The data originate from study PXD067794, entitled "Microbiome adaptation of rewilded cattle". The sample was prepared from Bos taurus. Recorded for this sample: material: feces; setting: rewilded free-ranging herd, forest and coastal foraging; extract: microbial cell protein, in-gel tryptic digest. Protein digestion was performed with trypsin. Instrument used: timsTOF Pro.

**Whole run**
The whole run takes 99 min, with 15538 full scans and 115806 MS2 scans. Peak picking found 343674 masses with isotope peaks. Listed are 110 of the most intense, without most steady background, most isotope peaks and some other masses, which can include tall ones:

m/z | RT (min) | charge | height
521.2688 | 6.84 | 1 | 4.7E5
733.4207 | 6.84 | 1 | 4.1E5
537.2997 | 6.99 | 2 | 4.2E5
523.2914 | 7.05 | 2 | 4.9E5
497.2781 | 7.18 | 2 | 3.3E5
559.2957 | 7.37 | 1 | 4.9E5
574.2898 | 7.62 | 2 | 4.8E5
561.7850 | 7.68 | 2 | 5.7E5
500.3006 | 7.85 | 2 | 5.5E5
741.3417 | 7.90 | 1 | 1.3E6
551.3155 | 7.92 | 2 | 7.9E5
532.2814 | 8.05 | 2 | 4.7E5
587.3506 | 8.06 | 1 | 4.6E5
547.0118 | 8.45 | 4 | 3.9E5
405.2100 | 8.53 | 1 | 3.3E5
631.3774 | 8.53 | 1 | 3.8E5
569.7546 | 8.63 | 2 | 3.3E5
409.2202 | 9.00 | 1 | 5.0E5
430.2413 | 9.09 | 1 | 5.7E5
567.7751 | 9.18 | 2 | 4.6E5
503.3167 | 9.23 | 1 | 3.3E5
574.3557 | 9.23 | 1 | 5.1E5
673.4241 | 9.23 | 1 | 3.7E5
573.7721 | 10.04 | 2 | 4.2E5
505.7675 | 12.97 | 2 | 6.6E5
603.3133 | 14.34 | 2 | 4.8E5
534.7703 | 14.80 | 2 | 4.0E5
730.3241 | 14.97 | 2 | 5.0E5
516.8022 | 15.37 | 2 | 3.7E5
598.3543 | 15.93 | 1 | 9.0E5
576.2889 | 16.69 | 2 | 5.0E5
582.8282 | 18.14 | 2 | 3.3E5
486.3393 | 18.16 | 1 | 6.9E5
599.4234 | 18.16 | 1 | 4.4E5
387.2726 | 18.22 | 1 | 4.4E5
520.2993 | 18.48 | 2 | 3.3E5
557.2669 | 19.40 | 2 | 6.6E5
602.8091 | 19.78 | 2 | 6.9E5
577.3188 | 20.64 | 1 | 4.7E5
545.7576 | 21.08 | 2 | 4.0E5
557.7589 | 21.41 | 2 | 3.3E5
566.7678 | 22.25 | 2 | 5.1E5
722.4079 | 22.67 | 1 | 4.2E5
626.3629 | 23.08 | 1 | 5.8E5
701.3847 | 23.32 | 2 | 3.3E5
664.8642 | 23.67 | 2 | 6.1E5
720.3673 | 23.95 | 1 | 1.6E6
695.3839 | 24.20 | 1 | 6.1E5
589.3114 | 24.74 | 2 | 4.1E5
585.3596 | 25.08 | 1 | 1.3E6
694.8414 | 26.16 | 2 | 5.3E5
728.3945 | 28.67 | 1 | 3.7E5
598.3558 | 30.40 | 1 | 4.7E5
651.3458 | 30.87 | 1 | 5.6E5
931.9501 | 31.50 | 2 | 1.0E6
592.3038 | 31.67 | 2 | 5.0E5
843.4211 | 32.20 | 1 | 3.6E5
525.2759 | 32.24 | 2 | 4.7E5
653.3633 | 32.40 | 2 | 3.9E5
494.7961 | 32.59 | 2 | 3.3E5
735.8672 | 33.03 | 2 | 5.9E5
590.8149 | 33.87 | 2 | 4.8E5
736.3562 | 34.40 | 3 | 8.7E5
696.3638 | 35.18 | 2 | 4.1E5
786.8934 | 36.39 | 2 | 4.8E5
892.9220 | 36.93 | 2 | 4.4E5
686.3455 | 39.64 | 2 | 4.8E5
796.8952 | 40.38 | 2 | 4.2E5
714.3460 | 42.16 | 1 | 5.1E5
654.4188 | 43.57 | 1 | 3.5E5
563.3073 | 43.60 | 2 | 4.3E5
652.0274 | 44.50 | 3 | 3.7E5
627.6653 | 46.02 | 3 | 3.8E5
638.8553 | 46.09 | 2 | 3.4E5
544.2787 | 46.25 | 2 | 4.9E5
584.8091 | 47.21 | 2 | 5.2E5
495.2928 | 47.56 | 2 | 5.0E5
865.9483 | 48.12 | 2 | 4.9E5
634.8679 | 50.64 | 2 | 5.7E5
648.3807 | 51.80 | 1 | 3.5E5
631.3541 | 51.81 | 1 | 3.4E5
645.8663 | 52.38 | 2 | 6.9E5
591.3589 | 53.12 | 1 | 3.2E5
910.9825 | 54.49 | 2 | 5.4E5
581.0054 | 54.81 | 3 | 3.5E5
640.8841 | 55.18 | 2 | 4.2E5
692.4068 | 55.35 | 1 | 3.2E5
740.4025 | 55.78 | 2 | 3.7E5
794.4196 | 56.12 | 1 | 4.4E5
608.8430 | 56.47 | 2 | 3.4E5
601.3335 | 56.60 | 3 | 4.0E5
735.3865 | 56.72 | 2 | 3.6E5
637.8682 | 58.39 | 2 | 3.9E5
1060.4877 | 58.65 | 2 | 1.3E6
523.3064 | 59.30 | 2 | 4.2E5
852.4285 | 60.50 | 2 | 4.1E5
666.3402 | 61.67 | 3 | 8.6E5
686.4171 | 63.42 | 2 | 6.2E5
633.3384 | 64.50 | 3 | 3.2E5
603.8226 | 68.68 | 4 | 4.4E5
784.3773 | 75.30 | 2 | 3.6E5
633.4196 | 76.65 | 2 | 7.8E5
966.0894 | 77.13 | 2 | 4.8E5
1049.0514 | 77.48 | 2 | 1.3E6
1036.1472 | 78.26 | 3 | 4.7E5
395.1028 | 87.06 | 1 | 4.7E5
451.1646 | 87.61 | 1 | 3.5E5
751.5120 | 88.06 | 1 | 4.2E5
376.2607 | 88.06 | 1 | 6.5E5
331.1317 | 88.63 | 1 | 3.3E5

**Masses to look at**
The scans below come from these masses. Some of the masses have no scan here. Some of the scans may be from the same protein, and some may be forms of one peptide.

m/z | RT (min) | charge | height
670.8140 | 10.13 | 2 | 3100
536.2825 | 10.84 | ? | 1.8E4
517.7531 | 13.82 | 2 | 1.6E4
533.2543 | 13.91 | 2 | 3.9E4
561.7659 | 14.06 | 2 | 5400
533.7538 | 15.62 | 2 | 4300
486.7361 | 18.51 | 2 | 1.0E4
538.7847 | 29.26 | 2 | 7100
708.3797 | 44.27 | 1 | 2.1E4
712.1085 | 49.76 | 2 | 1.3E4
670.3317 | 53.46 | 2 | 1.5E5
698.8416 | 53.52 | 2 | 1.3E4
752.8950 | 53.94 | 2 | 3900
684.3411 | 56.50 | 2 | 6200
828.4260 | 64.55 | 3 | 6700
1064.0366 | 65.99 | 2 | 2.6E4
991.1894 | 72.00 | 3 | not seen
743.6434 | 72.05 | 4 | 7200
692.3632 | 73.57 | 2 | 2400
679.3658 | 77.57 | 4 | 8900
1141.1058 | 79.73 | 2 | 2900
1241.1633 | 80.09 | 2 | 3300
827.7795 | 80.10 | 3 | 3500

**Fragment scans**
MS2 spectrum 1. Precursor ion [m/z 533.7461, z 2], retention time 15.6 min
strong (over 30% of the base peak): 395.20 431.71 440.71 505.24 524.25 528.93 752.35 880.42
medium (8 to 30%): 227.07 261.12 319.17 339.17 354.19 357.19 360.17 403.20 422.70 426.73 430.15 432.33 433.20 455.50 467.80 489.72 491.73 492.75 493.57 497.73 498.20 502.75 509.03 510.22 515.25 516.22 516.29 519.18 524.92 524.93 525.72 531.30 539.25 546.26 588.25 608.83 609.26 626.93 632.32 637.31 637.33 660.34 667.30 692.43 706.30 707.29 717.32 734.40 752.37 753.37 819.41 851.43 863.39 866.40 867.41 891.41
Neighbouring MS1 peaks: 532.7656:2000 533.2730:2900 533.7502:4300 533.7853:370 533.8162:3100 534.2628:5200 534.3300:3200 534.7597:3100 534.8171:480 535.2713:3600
Potential peptides: {"GQ(+0.98)QDLEGYR": 0.98}
Source protein: Complement C4 (C4, P01030)
Ions assigned:
y5++	319.17
y3+	395.20
b4+	430.15
y7-H2O++	431.71
y7++	440.71
y8++	505.24
y4+	524.25
y5+	637.33
y6+	752.35
y7-NH3+	863.39
y7+	880.42

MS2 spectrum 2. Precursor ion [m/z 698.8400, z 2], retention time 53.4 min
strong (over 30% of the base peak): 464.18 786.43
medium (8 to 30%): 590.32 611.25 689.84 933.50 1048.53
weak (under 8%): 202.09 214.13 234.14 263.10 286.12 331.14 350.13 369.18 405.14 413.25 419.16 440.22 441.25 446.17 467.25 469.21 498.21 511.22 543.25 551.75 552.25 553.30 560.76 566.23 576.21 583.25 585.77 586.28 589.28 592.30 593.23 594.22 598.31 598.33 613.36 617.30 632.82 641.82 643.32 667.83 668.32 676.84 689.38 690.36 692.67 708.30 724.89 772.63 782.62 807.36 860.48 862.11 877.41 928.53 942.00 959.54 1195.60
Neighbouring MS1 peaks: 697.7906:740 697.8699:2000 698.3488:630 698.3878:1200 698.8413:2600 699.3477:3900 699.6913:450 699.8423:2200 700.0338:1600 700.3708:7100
Potential peptides: {"(+57.02)-GSFDFPVGDAISK": 0.75}
Source protein: Complement C4 (C4, P01030), if the peptide is right
Ions assigned:
y2+	234.14
int(FD)	263.10
b3-H2O+	331.14
int(SFD)	350.13
int(PVGD)	369.18
b4-H2O+	446.17
b4+	464.18
y9++	467.25
int(PVGDAI)	553.30
a5+	583.25
y6+	590.32
b5-H2O+	593.23
y11++	598.31
b5+	611.25
y12-H2O++	632.82
y12++	641.82
y7+	689.38
precursor-H2O++	689.84
b6+	708.30
y8+	786.43
b7+	807.36
y9+	933.50
y10+	1048.53
y11+	1195.60

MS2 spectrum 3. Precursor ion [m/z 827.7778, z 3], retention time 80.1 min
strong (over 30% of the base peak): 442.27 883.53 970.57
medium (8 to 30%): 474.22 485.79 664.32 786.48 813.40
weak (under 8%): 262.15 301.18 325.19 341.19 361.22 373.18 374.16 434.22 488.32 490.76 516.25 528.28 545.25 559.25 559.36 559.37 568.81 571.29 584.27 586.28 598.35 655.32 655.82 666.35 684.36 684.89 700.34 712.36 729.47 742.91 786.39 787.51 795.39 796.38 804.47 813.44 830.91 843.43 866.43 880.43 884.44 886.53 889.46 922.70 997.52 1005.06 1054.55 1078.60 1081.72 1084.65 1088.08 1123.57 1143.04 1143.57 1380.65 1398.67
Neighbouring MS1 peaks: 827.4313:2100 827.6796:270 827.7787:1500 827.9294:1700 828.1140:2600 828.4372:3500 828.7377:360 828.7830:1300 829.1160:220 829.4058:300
Potential peptides: {"VTASDPLEALGSEGALSPGGLASLLR": 0.99}
Source protein: Complement C4 (C4, P01030)
Ions assigned:
int(PGGL)	325.19
b4-H2O+	341.19
y9++	442.27
b5+	474.22
y10++	485.79
y4+	488.32
y5+	559.36
b7-H2O+	666.35
b7+	684.36
y7+	729.47
y16++	742.91
y8+	786.48
b8-H2O+	795.39
b8+	813.40
b9-H2O+	866.43
y9+	883.53
b9+	884.44
y10+	970.57
b10+	997.52
b11+	1054.55
b12-H2O+	1123.57
b15-H2O+	1380.65
b15+	1398.67

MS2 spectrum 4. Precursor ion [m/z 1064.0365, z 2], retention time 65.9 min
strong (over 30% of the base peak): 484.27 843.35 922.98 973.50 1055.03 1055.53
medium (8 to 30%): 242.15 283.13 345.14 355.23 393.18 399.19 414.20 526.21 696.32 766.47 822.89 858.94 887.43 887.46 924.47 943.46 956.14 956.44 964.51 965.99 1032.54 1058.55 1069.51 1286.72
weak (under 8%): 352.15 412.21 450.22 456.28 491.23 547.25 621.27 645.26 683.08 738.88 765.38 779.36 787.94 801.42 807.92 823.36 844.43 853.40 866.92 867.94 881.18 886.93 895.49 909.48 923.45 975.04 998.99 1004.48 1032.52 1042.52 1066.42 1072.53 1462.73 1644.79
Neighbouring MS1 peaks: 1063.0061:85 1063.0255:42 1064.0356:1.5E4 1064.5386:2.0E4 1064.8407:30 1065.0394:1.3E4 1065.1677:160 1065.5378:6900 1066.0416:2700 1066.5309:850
Potential peptides: {"LQLEPGKEYLIM(+15.99)GLDGATY": 0.99}
Source protein: Complement C4 (C4, P01030)
Ions assigned:
b2+	242.15
y2+	283.13
int(DGAT)	345.14
b3+	355.23
y4-H2O+	393.18
int(EPGK)	412.21
a4+	456.28
b4+	484.27
y5+	526.21
y7+	696.32
y14-NH3++	765.38
y8+	843.35
b15++	858.94
y16++	886.93
y16++ isotope	887.43
b16++	887.46
b8+	895.49
b17++	922.98
y17++	943.46
y9+	956.44
b18-H2O++	964.51
b18++	973.50
y18-NH3++	998.99
precursor-H2O++	1055.03
precursor-NH3++	1055.53
b9+	1058.55
y10+	1069.51

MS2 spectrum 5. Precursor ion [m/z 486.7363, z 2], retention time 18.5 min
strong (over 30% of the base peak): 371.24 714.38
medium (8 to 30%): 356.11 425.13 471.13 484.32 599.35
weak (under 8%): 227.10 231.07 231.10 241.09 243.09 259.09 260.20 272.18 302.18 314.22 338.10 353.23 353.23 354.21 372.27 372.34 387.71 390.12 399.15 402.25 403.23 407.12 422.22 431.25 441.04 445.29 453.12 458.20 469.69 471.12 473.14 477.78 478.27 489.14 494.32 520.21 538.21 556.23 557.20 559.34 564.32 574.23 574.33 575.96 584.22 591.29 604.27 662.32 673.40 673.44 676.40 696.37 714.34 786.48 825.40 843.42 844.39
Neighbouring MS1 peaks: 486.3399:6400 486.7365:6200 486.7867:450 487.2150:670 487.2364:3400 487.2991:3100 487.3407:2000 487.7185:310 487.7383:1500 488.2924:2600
Potential peptides: {"EEDDIPVR": 0.99}
Source protein: Complement C4 (C4, P01030)
Ions assigned:
a2+	231.10
b2+	259.09
y3-NH3+	354.21
b3-H2O+	356.11
y3+	371.24
b4-H2O+	471.13
y4+	484.32
b4+	489.14
b5-H2O+	584.22
y5+	599.35
y6-H2O+	696.37
y6+	714.38
y7+	843.42

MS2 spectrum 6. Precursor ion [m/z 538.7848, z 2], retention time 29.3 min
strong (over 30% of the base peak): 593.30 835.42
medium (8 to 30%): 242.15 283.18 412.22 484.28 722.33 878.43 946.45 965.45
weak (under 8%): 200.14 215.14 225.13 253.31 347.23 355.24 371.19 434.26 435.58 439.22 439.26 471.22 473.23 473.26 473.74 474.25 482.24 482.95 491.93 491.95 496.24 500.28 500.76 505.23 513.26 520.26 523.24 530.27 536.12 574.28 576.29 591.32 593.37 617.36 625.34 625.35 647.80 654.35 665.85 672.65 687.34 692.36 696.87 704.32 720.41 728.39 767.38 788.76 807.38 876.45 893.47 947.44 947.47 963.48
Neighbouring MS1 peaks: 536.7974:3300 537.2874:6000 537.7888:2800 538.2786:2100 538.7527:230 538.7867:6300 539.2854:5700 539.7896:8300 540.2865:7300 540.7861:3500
Compared with scan 4, the neutral mass is about 1050.50 Da lighter. Shared peaks include that scan's b2+, b3+ and b4+.
Potential peptides: {"LQLEPGKEY": 0.99}
Source protein: Complement C4 (C4, P01030)
Ions assigned:
b2-NH3+	225.13
b2+	242.15
b3+	355.24
int(QLE)	371.19
int(EPGK)	412.22
y3+	439.22
y8-H2O++	473.23
y8++	482.24
b4+	484.28
y4+	496.24
precursor-NH3++	530.27
y5+	593.30
y6-H2O+	704.32
y6+	722.33
y7+	835.42
y8-NH3+	946.45
y8+	963.48

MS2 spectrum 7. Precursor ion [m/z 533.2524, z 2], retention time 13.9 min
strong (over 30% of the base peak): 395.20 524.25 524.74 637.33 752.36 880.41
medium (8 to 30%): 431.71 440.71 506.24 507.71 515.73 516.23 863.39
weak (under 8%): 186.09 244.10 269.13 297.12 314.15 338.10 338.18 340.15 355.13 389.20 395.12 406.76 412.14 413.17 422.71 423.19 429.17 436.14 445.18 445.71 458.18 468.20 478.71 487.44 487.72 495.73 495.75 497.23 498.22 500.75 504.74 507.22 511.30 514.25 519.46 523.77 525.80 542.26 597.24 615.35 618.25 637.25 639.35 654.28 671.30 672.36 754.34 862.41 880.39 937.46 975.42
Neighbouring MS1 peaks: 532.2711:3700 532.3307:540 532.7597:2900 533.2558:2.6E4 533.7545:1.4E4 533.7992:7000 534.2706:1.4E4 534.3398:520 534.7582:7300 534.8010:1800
Against scan 1, this peptide measures about 0.99 Da lighter. The peaks in common include that scan's y3+, y4+, y5+, y6+, y7+ and y7++. Moved by the same mass, divided by the ion's charge: that scan's b4+ to 429.17, y8++ to 504.74.
Potential peptides: {"GQQDLEGYR": 0.99}
Source protein: Complement C4 (C4, P01030)
Ions assigned:
b3-NH3+	297.12
b3+	314.15
y2+	338.18
y3+	395.20
b4-NH3+	412.14
b4+	429.17
y7-H2O++	431.71
y7++	440.71
y8-H2O++	495.73
y8++	504.74
y4-H2O+	506.24
y4-NH3+	507.22
y4+	524.25
precursor-NH3++	524.74
b5+	542.26
y5+	637.33
b6+	671.30
y6+	752.36
y7-H2O+	862.41
y7-NH3+	863.39
y7+	880.41

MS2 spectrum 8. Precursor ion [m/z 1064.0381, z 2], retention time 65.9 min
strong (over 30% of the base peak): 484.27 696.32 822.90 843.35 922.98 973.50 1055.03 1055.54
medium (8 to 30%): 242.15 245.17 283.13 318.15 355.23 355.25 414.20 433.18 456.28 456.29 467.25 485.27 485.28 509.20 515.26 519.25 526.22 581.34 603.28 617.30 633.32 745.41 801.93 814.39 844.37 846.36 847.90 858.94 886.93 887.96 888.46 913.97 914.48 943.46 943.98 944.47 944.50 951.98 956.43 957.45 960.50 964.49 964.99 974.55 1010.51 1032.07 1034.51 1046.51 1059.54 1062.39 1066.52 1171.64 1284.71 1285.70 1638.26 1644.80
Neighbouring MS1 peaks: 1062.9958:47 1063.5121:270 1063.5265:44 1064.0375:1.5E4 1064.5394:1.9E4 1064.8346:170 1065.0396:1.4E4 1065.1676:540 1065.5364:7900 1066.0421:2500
The same precursor as scan 4 and at about the same time. The peaks in common include scan 4's b18++, y2+, y5+, y7+, y8+, y9+, y16++ and y17++.
Potential peptides: {"LQLEPGKEYLIM(+15.99)GLDGATY": 0.99}
Source protein: Complement C4 (C4, P01030)
Ions assigned:
b2+	242.15
y2+	283.13
int(IM(+15.99)G)	318.15
b3+	355.23
b4-NH3+	467.25
b4+	484.27
y5+	526.22
b5+	581.34
y7+	696.32
y8+	843.35
b15++	858.94
y16++	886.93
b17-H2O++	913.97
b17-NH3++	914.48
b17++	922.98
y17++	943.46
y9+	956.43
b18-H2O++	964.49
b18-NH3++	964.99
b18++	973.50
precursor-H2O++	1055.03
precursor-NH3++	1055.54
b10+	1171.64
b11+	1284.71

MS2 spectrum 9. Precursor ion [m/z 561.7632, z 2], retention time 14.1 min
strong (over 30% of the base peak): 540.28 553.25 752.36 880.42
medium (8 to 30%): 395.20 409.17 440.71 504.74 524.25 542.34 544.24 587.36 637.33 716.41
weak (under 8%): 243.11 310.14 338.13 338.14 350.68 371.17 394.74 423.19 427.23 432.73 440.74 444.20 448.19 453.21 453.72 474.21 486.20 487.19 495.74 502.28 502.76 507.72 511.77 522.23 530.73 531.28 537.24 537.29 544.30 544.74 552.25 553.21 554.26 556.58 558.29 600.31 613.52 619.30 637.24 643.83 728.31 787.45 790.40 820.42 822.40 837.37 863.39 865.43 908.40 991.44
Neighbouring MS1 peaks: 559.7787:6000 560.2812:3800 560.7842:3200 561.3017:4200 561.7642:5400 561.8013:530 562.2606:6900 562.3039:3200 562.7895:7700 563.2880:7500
Compared with scan 7, the neutral mass is about 57.02 Da heavier. Shared peaks include that scan's y3+, y4+, y5+, y6+, y7+, y7++ and y8++. Shifted by that mass: scan 7's b3+ to 371.17, b4+ to 486.20, b6+ to 728.31.
Potential peptides: {"(+57.02)-GQQDLEGYR": 0.85}
Source protein: Complement C4 (C4, P01030)
Ions assigned:
b2+	243.11
b3+	371.17
y3+	395.20
y7++	440.71
b4+	486.20
y8++	504.74
y4+	524.25
precursor-NH3++	553.25
y5+	637.33
b6+	728.31
y6+	752.36
y7-NH3+	863.39
y7+	880.42
y8-NH3+	991.44

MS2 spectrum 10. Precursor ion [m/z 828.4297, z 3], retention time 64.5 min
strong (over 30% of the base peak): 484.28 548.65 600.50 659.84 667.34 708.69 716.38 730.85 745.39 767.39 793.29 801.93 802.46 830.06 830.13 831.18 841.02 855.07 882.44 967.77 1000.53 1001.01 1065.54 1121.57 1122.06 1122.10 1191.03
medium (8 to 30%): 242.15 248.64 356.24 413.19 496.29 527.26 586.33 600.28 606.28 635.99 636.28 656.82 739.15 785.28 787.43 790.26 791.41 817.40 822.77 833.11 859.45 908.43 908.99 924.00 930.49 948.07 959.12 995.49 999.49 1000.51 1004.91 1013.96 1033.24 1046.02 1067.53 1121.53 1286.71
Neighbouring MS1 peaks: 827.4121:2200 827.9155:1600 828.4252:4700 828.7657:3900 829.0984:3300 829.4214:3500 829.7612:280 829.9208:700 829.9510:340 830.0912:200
Against scan 8, the neutral mass is about 356.21 Da heavier. The peaks in common include that scan's b2+ and b4+. Moved by the same mass, divided by the ion's charge: that scan's y17++ to 1121.57 (y20++ here).
Potential peptides: {"LQLEPGKEYLIM(+15.99)GLDGATYDLK": 0.90}
Source protein: Complement C4 (C4, P01030)
Ions assigned:
b2+	242.15
b4+	484.28
b10++	586.33
y11++	600.28
y12++	656.82
b12++	716.38
y7+	767.39
precursor-NH3+++	822.77
y9+	995.49
y18++	1000.51
b19-H2O++	1046.02
y20++	1121.57

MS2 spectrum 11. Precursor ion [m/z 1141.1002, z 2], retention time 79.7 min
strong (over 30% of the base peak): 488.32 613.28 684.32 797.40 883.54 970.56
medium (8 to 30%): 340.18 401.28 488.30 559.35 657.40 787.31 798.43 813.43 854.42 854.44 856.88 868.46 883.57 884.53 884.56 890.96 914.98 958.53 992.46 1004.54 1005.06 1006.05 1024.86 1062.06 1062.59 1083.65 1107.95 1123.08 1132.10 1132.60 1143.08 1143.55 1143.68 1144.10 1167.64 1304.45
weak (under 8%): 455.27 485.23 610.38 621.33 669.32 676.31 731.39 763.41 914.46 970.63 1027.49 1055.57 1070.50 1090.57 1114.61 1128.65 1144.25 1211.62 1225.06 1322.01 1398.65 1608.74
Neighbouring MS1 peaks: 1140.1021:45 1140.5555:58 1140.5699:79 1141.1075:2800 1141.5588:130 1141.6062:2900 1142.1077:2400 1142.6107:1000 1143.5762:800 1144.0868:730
Compared with scan 3, this peptide measures about 200.13 Da lighter. The peaks in common include scan 3's y4+, y5+, y9+ and y10+. Moved by the same mass: scan 3's b8+ to 613.28 (b6+ here), b9+ to 684.32 (b7+ here), b10+ to 797.40 (b8+ here), b11+ to 854.42 (b9+ here).
Potential peptides: {"ASDPLEALGSEGALSPGGLASLLR": 0.99}
Source protein: Complement C4 (C4, P01030)
Ions assigned:
y3+	401.28
y4+	488.32
y5+	559.35
b6+	613.28
b7+	684.32
b8+	797.40
b9+	854.42
y9+	883.54
y10+	970.56
y21++	1004.54
y22++	1062.06
b11+	1070.50
y11+	1083.65
precursor-H2O++	1132.10
precursor-NH3++	1132.60

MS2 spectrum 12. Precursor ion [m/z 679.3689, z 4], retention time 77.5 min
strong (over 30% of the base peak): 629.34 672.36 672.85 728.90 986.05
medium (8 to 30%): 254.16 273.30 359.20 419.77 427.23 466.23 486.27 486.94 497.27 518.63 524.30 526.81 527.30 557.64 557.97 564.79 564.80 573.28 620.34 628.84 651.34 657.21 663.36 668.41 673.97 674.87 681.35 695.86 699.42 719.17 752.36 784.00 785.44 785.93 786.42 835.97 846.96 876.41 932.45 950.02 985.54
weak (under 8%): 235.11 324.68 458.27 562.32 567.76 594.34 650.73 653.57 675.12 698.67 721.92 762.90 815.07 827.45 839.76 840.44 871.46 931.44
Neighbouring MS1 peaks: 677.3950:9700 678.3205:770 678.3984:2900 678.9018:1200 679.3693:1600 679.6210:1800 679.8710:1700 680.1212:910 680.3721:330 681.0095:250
Potential peptides: {"VGLSGM(+15.99)AIADITLLSGFHALRADLEK": 0.90}
Source protein: Complement C4 (C4, P01030)
Ions assigned:
y8++	458.27
y13+++	486.27
b6-CH4SO+	497.27
y15+++	557.64
y11-NH3++	620.34
y11++	628.84
y12-H2O++	663.36
y12++	672.36
precursor-H2O++++	674.87
precursor-NH3++++	675.12
y13++	728.90
y14++	785.44
y7-NH3+	827.45
y15++	835.97
b10+	931.44
y17++	950.02
y18++	985.54

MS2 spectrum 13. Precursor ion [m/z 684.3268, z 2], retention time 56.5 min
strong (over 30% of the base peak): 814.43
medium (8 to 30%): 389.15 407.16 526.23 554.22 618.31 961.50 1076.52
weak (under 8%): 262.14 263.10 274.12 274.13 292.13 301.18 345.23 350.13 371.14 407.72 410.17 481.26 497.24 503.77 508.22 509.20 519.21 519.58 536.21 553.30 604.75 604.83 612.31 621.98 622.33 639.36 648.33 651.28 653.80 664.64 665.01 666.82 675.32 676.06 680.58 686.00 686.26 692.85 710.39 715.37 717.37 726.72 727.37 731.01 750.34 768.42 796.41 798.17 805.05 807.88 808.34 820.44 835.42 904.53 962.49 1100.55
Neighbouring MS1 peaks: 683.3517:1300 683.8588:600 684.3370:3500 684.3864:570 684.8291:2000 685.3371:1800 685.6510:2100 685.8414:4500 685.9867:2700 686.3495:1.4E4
Potential peptides: {"GSFDFPVGDAIS(+27.99)K": 0.90}
Source protein: Complement C4 (C4, P01030)
Ions assigned:
y2+	262.14
int(FD)	263.10
b3-H2O+	274.12
b3+	292.13
int(SFD)	350.13
b4-H2O+	389.15
b4+	407.16
y8++	407.72
int(FDF)	410.17
y9++	481.26
a5+	526.23
b5-H2O+	536.21
int(PVGDAI)	553.30
b5+	554.22
y11++	612.31
y6+	618.31
b6+	651.28
precursor-H2O++	675.32
y7+	717.37
b7+	750.34
y8-H2O+	796.41
y8+	814.43
y9+	961.50
y10+	1076.52

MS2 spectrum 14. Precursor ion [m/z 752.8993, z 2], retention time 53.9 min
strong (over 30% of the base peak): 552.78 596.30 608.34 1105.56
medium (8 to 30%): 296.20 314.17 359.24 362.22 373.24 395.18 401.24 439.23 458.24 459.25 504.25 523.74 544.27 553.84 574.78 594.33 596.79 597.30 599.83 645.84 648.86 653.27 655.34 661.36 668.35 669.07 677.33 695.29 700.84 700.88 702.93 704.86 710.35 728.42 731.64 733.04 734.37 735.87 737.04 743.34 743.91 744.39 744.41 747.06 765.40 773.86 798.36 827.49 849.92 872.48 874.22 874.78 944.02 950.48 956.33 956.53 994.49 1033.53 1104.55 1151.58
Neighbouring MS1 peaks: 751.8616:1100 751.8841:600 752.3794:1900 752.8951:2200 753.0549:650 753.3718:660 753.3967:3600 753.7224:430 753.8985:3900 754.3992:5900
Potential peptides: no reliable match

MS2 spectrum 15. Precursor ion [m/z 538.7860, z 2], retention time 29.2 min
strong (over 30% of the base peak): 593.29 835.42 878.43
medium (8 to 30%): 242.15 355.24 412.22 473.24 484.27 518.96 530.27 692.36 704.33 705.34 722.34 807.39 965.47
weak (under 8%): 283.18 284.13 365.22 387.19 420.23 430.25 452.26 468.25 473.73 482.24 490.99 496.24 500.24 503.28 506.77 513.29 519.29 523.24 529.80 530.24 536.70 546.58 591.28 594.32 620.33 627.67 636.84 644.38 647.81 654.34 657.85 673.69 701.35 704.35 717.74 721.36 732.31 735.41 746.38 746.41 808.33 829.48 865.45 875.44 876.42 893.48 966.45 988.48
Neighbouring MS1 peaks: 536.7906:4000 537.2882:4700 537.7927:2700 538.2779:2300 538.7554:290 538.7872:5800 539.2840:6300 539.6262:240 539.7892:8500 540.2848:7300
Same precursor as scan 6 and at about the same time. Shared peaks include that scan's b2+, b3+, b4+, y4+, y5+, y6+, y7+ and y8++.
Potential peptides: {"LQLEPGKEY": 0.99}
Source protein: Complement C4 (C4, P01030)
Ions assigned:
b2+	242.15
int(EPG)	284.13
b3+	355.24
int(EPGK)	412.22
int(QLEP)	468.25
y8-H2O++	473.24
y8-NH3++	473.73
y8++	482.24
b4+	484.27
y4+	496.24
precursor-NH3++	530.27
y5+	593.29
b6-H2O+	620.33
y6-H2O+	704.33
y6+	722.34
y7+	835.42

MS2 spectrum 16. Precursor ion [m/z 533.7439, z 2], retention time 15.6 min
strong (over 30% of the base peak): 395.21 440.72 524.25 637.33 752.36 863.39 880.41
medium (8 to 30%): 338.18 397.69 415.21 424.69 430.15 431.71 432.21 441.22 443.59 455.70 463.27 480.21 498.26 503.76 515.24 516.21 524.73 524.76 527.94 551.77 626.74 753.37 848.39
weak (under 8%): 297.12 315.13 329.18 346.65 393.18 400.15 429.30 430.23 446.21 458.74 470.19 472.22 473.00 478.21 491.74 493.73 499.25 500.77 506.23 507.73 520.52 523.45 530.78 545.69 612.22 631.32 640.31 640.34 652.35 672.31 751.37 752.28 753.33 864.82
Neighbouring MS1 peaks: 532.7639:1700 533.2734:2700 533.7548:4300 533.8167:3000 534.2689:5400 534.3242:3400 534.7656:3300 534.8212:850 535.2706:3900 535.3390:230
The same precursor as scan 1 and at about the same time. Shared peaks include that scan's b4+, y3+, y4+, y5+, y6+, y7+ and y7++.
Potential peptides: {"GQ(+0.98)QDLEGYR": 0.98}
Source protein: Complement C4 (C4, P01030)
Ions assigned:
b3-H2O+	297.12
b3+	315.13
y2+	338.18
y3+	395.21
b4+	430.15
y7-H2O++	431.71
y7++	440.72
y4-H2O+	506.23
y4+	524.25
precursor-H2O++	524.73
y5+	637.33
y6+	752.36
y7-NH3+	863.39
y7+	880.41

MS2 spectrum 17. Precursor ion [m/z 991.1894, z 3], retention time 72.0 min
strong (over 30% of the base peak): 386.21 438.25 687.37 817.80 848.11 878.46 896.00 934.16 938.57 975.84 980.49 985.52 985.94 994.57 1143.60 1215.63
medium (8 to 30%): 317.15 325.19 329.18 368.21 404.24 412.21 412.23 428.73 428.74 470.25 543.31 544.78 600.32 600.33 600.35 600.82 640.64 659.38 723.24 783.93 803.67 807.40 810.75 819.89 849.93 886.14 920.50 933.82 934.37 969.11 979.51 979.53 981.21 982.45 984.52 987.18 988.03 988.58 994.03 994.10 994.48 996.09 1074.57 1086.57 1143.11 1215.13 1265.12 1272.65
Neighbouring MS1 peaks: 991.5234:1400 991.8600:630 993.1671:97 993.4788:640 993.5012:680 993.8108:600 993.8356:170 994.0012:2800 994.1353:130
Potential peptides: {"ATSGLLGSHASAITAYALSLTEAPEDLRR": 0.90}
Source protein: Complement C4 (C4, P01030)
Ions assigned:
b4+	317.15
b5-H2O+	412.21
y7++	428.73
b6+	543.31
y10++	600.32
b7+	600.33
y10++ isotope	600.82
b8+	687.37
y27+++	933.82
y27+++ isotope	934.16
y8+	985.52
b21++	994.03
y20++	1074.57
y9+	1086.57
y21++	1143.11
y23++	1215.13

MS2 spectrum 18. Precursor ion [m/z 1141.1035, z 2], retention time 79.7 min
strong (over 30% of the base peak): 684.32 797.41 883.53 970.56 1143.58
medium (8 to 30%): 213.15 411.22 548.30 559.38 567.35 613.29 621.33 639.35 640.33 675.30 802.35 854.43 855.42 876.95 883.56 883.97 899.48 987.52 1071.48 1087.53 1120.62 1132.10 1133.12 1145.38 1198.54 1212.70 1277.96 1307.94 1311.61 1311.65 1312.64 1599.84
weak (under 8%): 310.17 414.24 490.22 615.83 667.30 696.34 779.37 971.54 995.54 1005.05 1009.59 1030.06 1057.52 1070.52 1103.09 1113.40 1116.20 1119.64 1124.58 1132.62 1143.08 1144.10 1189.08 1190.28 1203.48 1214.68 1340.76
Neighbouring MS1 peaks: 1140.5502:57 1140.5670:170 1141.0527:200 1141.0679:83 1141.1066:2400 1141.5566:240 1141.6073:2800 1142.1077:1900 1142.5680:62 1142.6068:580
The same precursor as scan 11 and at about the same time. The peaks in common include that scan's b6+, b7+, b8+, b9+, b11+, y9+ and y10+.
Potential peptides: {"ASDPLEALGSEGALSPGGLASLLR": 0.90}
Source protein: Complement C4 (C4, P01030)
Ions assigned:
int(PLEA)	411.22
b6+	613.29
b7+	684.32
b8+	797.41
b9+	854.43
y9+	883.53
y19++	899.48
y10+	970.56
y21-H2O++	995.54
b11+	1070.52
precursor-H2O++	1132.10
b13+	1198.54
b14+	1311.65
y14+	1340.76

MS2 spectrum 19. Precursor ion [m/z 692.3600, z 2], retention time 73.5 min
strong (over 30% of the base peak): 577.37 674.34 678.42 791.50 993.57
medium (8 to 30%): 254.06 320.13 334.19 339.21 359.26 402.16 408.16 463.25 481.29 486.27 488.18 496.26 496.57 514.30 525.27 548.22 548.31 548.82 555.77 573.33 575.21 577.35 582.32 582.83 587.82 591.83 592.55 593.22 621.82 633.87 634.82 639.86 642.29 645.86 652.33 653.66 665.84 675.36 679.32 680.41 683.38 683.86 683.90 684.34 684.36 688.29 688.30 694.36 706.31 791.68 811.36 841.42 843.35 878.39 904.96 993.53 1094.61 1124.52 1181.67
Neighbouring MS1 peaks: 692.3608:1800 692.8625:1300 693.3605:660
Potential peptides: {"DSSTW(+15.99)LTAFVLK": 0.90}
Source protein: Complement C4 (C4, P01030)
Ions assigned:
y3+	359.26
b5-H2O+	575.21
y5+	577.37
y10-H2O++	582.32
y10-NH3++	582.83
b5+	593.22
y6+	678.42
precursor-NH3++	683.86
b6-H2O+	688.29
b6+	706.31
y7+	791.50
b8+	878.39
y8+	993.57
y9+	1094.61
b10+	1124.52
y10+	1181.67

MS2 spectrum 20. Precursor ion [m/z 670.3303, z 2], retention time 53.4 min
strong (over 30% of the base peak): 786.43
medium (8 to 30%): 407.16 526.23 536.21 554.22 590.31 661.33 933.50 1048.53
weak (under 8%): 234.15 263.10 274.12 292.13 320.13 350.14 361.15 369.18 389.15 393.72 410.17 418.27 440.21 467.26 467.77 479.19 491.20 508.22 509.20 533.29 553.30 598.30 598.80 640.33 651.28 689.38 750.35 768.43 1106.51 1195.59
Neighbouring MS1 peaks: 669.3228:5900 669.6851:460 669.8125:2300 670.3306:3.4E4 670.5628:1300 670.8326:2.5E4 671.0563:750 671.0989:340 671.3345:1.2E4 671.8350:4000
Compared with scan 13, this peptide measures about 27.99 Da lighter. The peaks in common include that scan's b3+, b4+, b5+, b6+ and b7+. Moved by the same mass, divided by the ion's charge: scan 13's y2+ to 234.15, y6+ to 590.31, y7+ to 689.38, y8+ to 786.43, y8++ to 393.72.
Potential peptides: {"GSFDFPVGDAISK": 0.99}
Source protein: Complement C4 (C4, P01030)
Ions assigned:
y2+	234.15
int(FD)	263.10
b3+	292.13
int(SFD)	350.14
int(PVGD)	369.18
b4-H2O+	389.15
y8++	393.72
b4+	407.16
int(FDF)	410.17
y4+	418.27
int(PVGDA)	440.21
y9++	467.26
a5+	526.23
y5+	533.29
b5-H2O+	536.21
int(PVGDAI)	553.30
b5+	554.22
y6+	590.31
y11++	598.30
y11++ isotope	598.80
b6+	651.28
precursor-H2O++	661.33
y7+	689.38
b7+	750.35
y8-H2O+	768.43
y8+	786.43
y9+	933.50
y10+	1048.53
b11+	1106.51
y11+	1195.59

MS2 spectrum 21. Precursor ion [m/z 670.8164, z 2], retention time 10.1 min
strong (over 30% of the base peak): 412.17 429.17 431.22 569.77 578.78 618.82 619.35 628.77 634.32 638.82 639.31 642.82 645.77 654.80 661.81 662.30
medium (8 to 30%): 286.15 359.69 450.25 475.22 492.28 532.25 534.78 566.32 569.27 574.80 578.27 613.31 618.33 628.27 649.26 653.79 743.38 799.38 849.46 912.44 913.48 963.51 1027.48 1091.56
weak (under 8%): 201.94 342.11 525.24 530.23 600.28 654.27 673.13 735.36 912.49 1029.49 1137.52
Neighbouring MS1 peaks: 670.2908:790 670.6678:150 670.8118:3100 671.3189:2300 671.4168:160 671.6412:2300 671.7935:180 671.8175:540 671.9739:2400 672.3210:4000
Relative to scan 7, this peptide measures about 275.13 Da heavier. Shared peaks include that scan's b4+. Moved by the same mass, divided by the ion's charge: scan 7's y2+ to 613.31 (y4+ here), y4+ to 799.38 (y6+ here), y5+ to 912.44 (y7+ here), y6+ to 1027.48 (y8+ here), y7++ to 578.27 (y9++ here).
Potential peptides: {"GQQDLEGYRM(+15.99)K": 0.99}
Source protein: Complement C4 (C4, P01030)
Ions assigned:
a3+	286.15
b4+	429.17
y3+	450.25
b5-NH3+	525.24
y9-H2O++	569.27
y9-NH3++	569.77
y9++	578.27
y4+	613.31
precursor-CH4SO++	638.82
b6-NH3+	654.27
precursor-H2O++	661.81
precursor-NH3++	662.30
y6+	799.38
y7+	912.44
y8+	1027.48
b9-H2O+	1029.49
y9-H2O+	1137.52

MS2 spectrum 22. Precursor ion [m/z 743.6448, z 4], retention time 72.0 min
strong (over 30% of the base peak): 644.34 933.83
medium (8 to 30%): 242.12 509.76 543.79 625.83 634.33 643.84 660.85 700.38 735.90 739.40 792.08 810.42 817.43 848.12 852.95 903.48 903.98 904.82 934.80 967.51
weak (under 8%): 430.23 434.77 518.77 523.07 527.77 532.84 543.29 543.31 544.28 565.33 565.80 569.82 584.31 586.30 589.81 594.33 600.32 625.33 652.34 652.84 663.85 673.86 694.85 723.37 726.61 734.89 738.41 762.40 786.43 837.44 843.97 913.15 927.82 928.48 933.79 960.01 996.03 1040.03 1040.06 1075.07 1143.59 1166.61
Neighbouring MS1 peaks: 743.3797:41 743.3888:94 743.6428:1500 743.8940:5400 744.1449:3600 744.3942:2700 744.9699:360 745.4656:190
Same neutral mass as scan 17, at another charge and at about the same time. The peaks in common include that scan's b6+, y10++ and y27+++.
Potential peptides: {"ATSGLLGSHASAITAYALSLTEAPEDLRR": 0.99}
Source protein: Complement C4 (C4, P01030)
Ions assigned:
b5+	430.23
b6+	543.31
y9++	543.79
y10++	600.32
b14-H2O++	625.33
b14-H2O++ isotope	625.83
b14++	634.33
y11++	643.84
b15-H2O++	660.85
y12++	700.38
y13++	735.90
y21+++	762.40
y23+++	810.42
y14++	817.43
y24+++	848.12
y15++	852.95
y16++	903.48
y16++ isotope	903.98
y26+++	904.82
y27+++	933.83
y17++	960.01
y28+++	967.51
b13+	1166.61

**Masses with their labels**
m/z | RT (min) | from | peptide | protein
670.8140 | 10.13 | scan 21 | GQQDLEGYRM(+15.99)K | C4
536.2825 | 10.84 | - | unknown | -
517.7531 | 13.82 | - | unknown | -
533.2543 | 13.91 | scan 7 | GQQDLEGYR | C4
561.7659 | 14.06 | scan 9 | (+57.02)-GQQDLEGYR | C4
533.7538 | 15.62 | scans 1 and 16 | GQ(+0.98)QDLEGYR | C4
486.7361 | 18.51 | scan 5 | EEDDIPVR | C4
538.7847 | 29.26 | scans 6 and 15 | LQLEPGKEY | C4
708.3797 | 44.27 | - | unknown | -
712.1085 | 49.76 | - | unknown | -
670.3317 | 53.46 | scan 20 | GSFDFPVGDAISK | C4
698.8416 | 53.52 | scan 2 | (+57.02)-GSFDFPVGDAISK (uncertain) | C4, if the peptide is right
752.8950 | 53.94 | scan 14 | unknown | -
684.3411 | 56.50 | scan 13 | GSFDFPVGDAIS(+27.99)K | C4
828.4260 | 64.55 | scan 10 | LQLEPGKEYLIM(+15.99)GLDGATYDLK | C4
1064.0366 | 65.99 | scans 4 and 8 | LQLEPGKEYLIM(+15.99)GLDGATY | C4
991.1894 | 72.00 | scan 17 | ATSGLLGSHASAITAYALSLTEAPEDLRR | C4
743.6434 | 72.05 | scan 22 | ATSGLLGSHASAITAYALSLTEAPEDLRR | C4
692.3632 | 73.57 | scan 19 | DSSTW(+15.99)LTAFVLK | C4
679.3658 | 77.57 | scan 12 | VGLSGM(+15.99)AIADITLLSGFHALRADLEK | C4
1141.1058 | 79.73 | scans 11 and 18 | ASDPLEALGSEGALSPGGLASLLR | C4
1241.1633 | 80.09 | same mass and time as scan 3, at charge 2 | VTASDPLEALGSEGALSPGGLASLLR | C4
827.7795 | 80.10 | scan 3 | VTASDPLEALGSEGALSPGGLASLLR | C4

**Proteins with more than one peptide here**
- Scans 1, 3, 4, 5, 6, 7, 8, 9, 10, 11, 12, 13, 15, 16, 17, 18, 19, 20, 21 and 22: 12 peptides of Complement C4 (C4, P01030). These scans cover residues 766-773, 915-927, 978-1003, 1071-1082, 1180-1208, 1475-1500, 1602-1612 and 1672-1693 of its 1741 residues. Scan 2 may belong here too.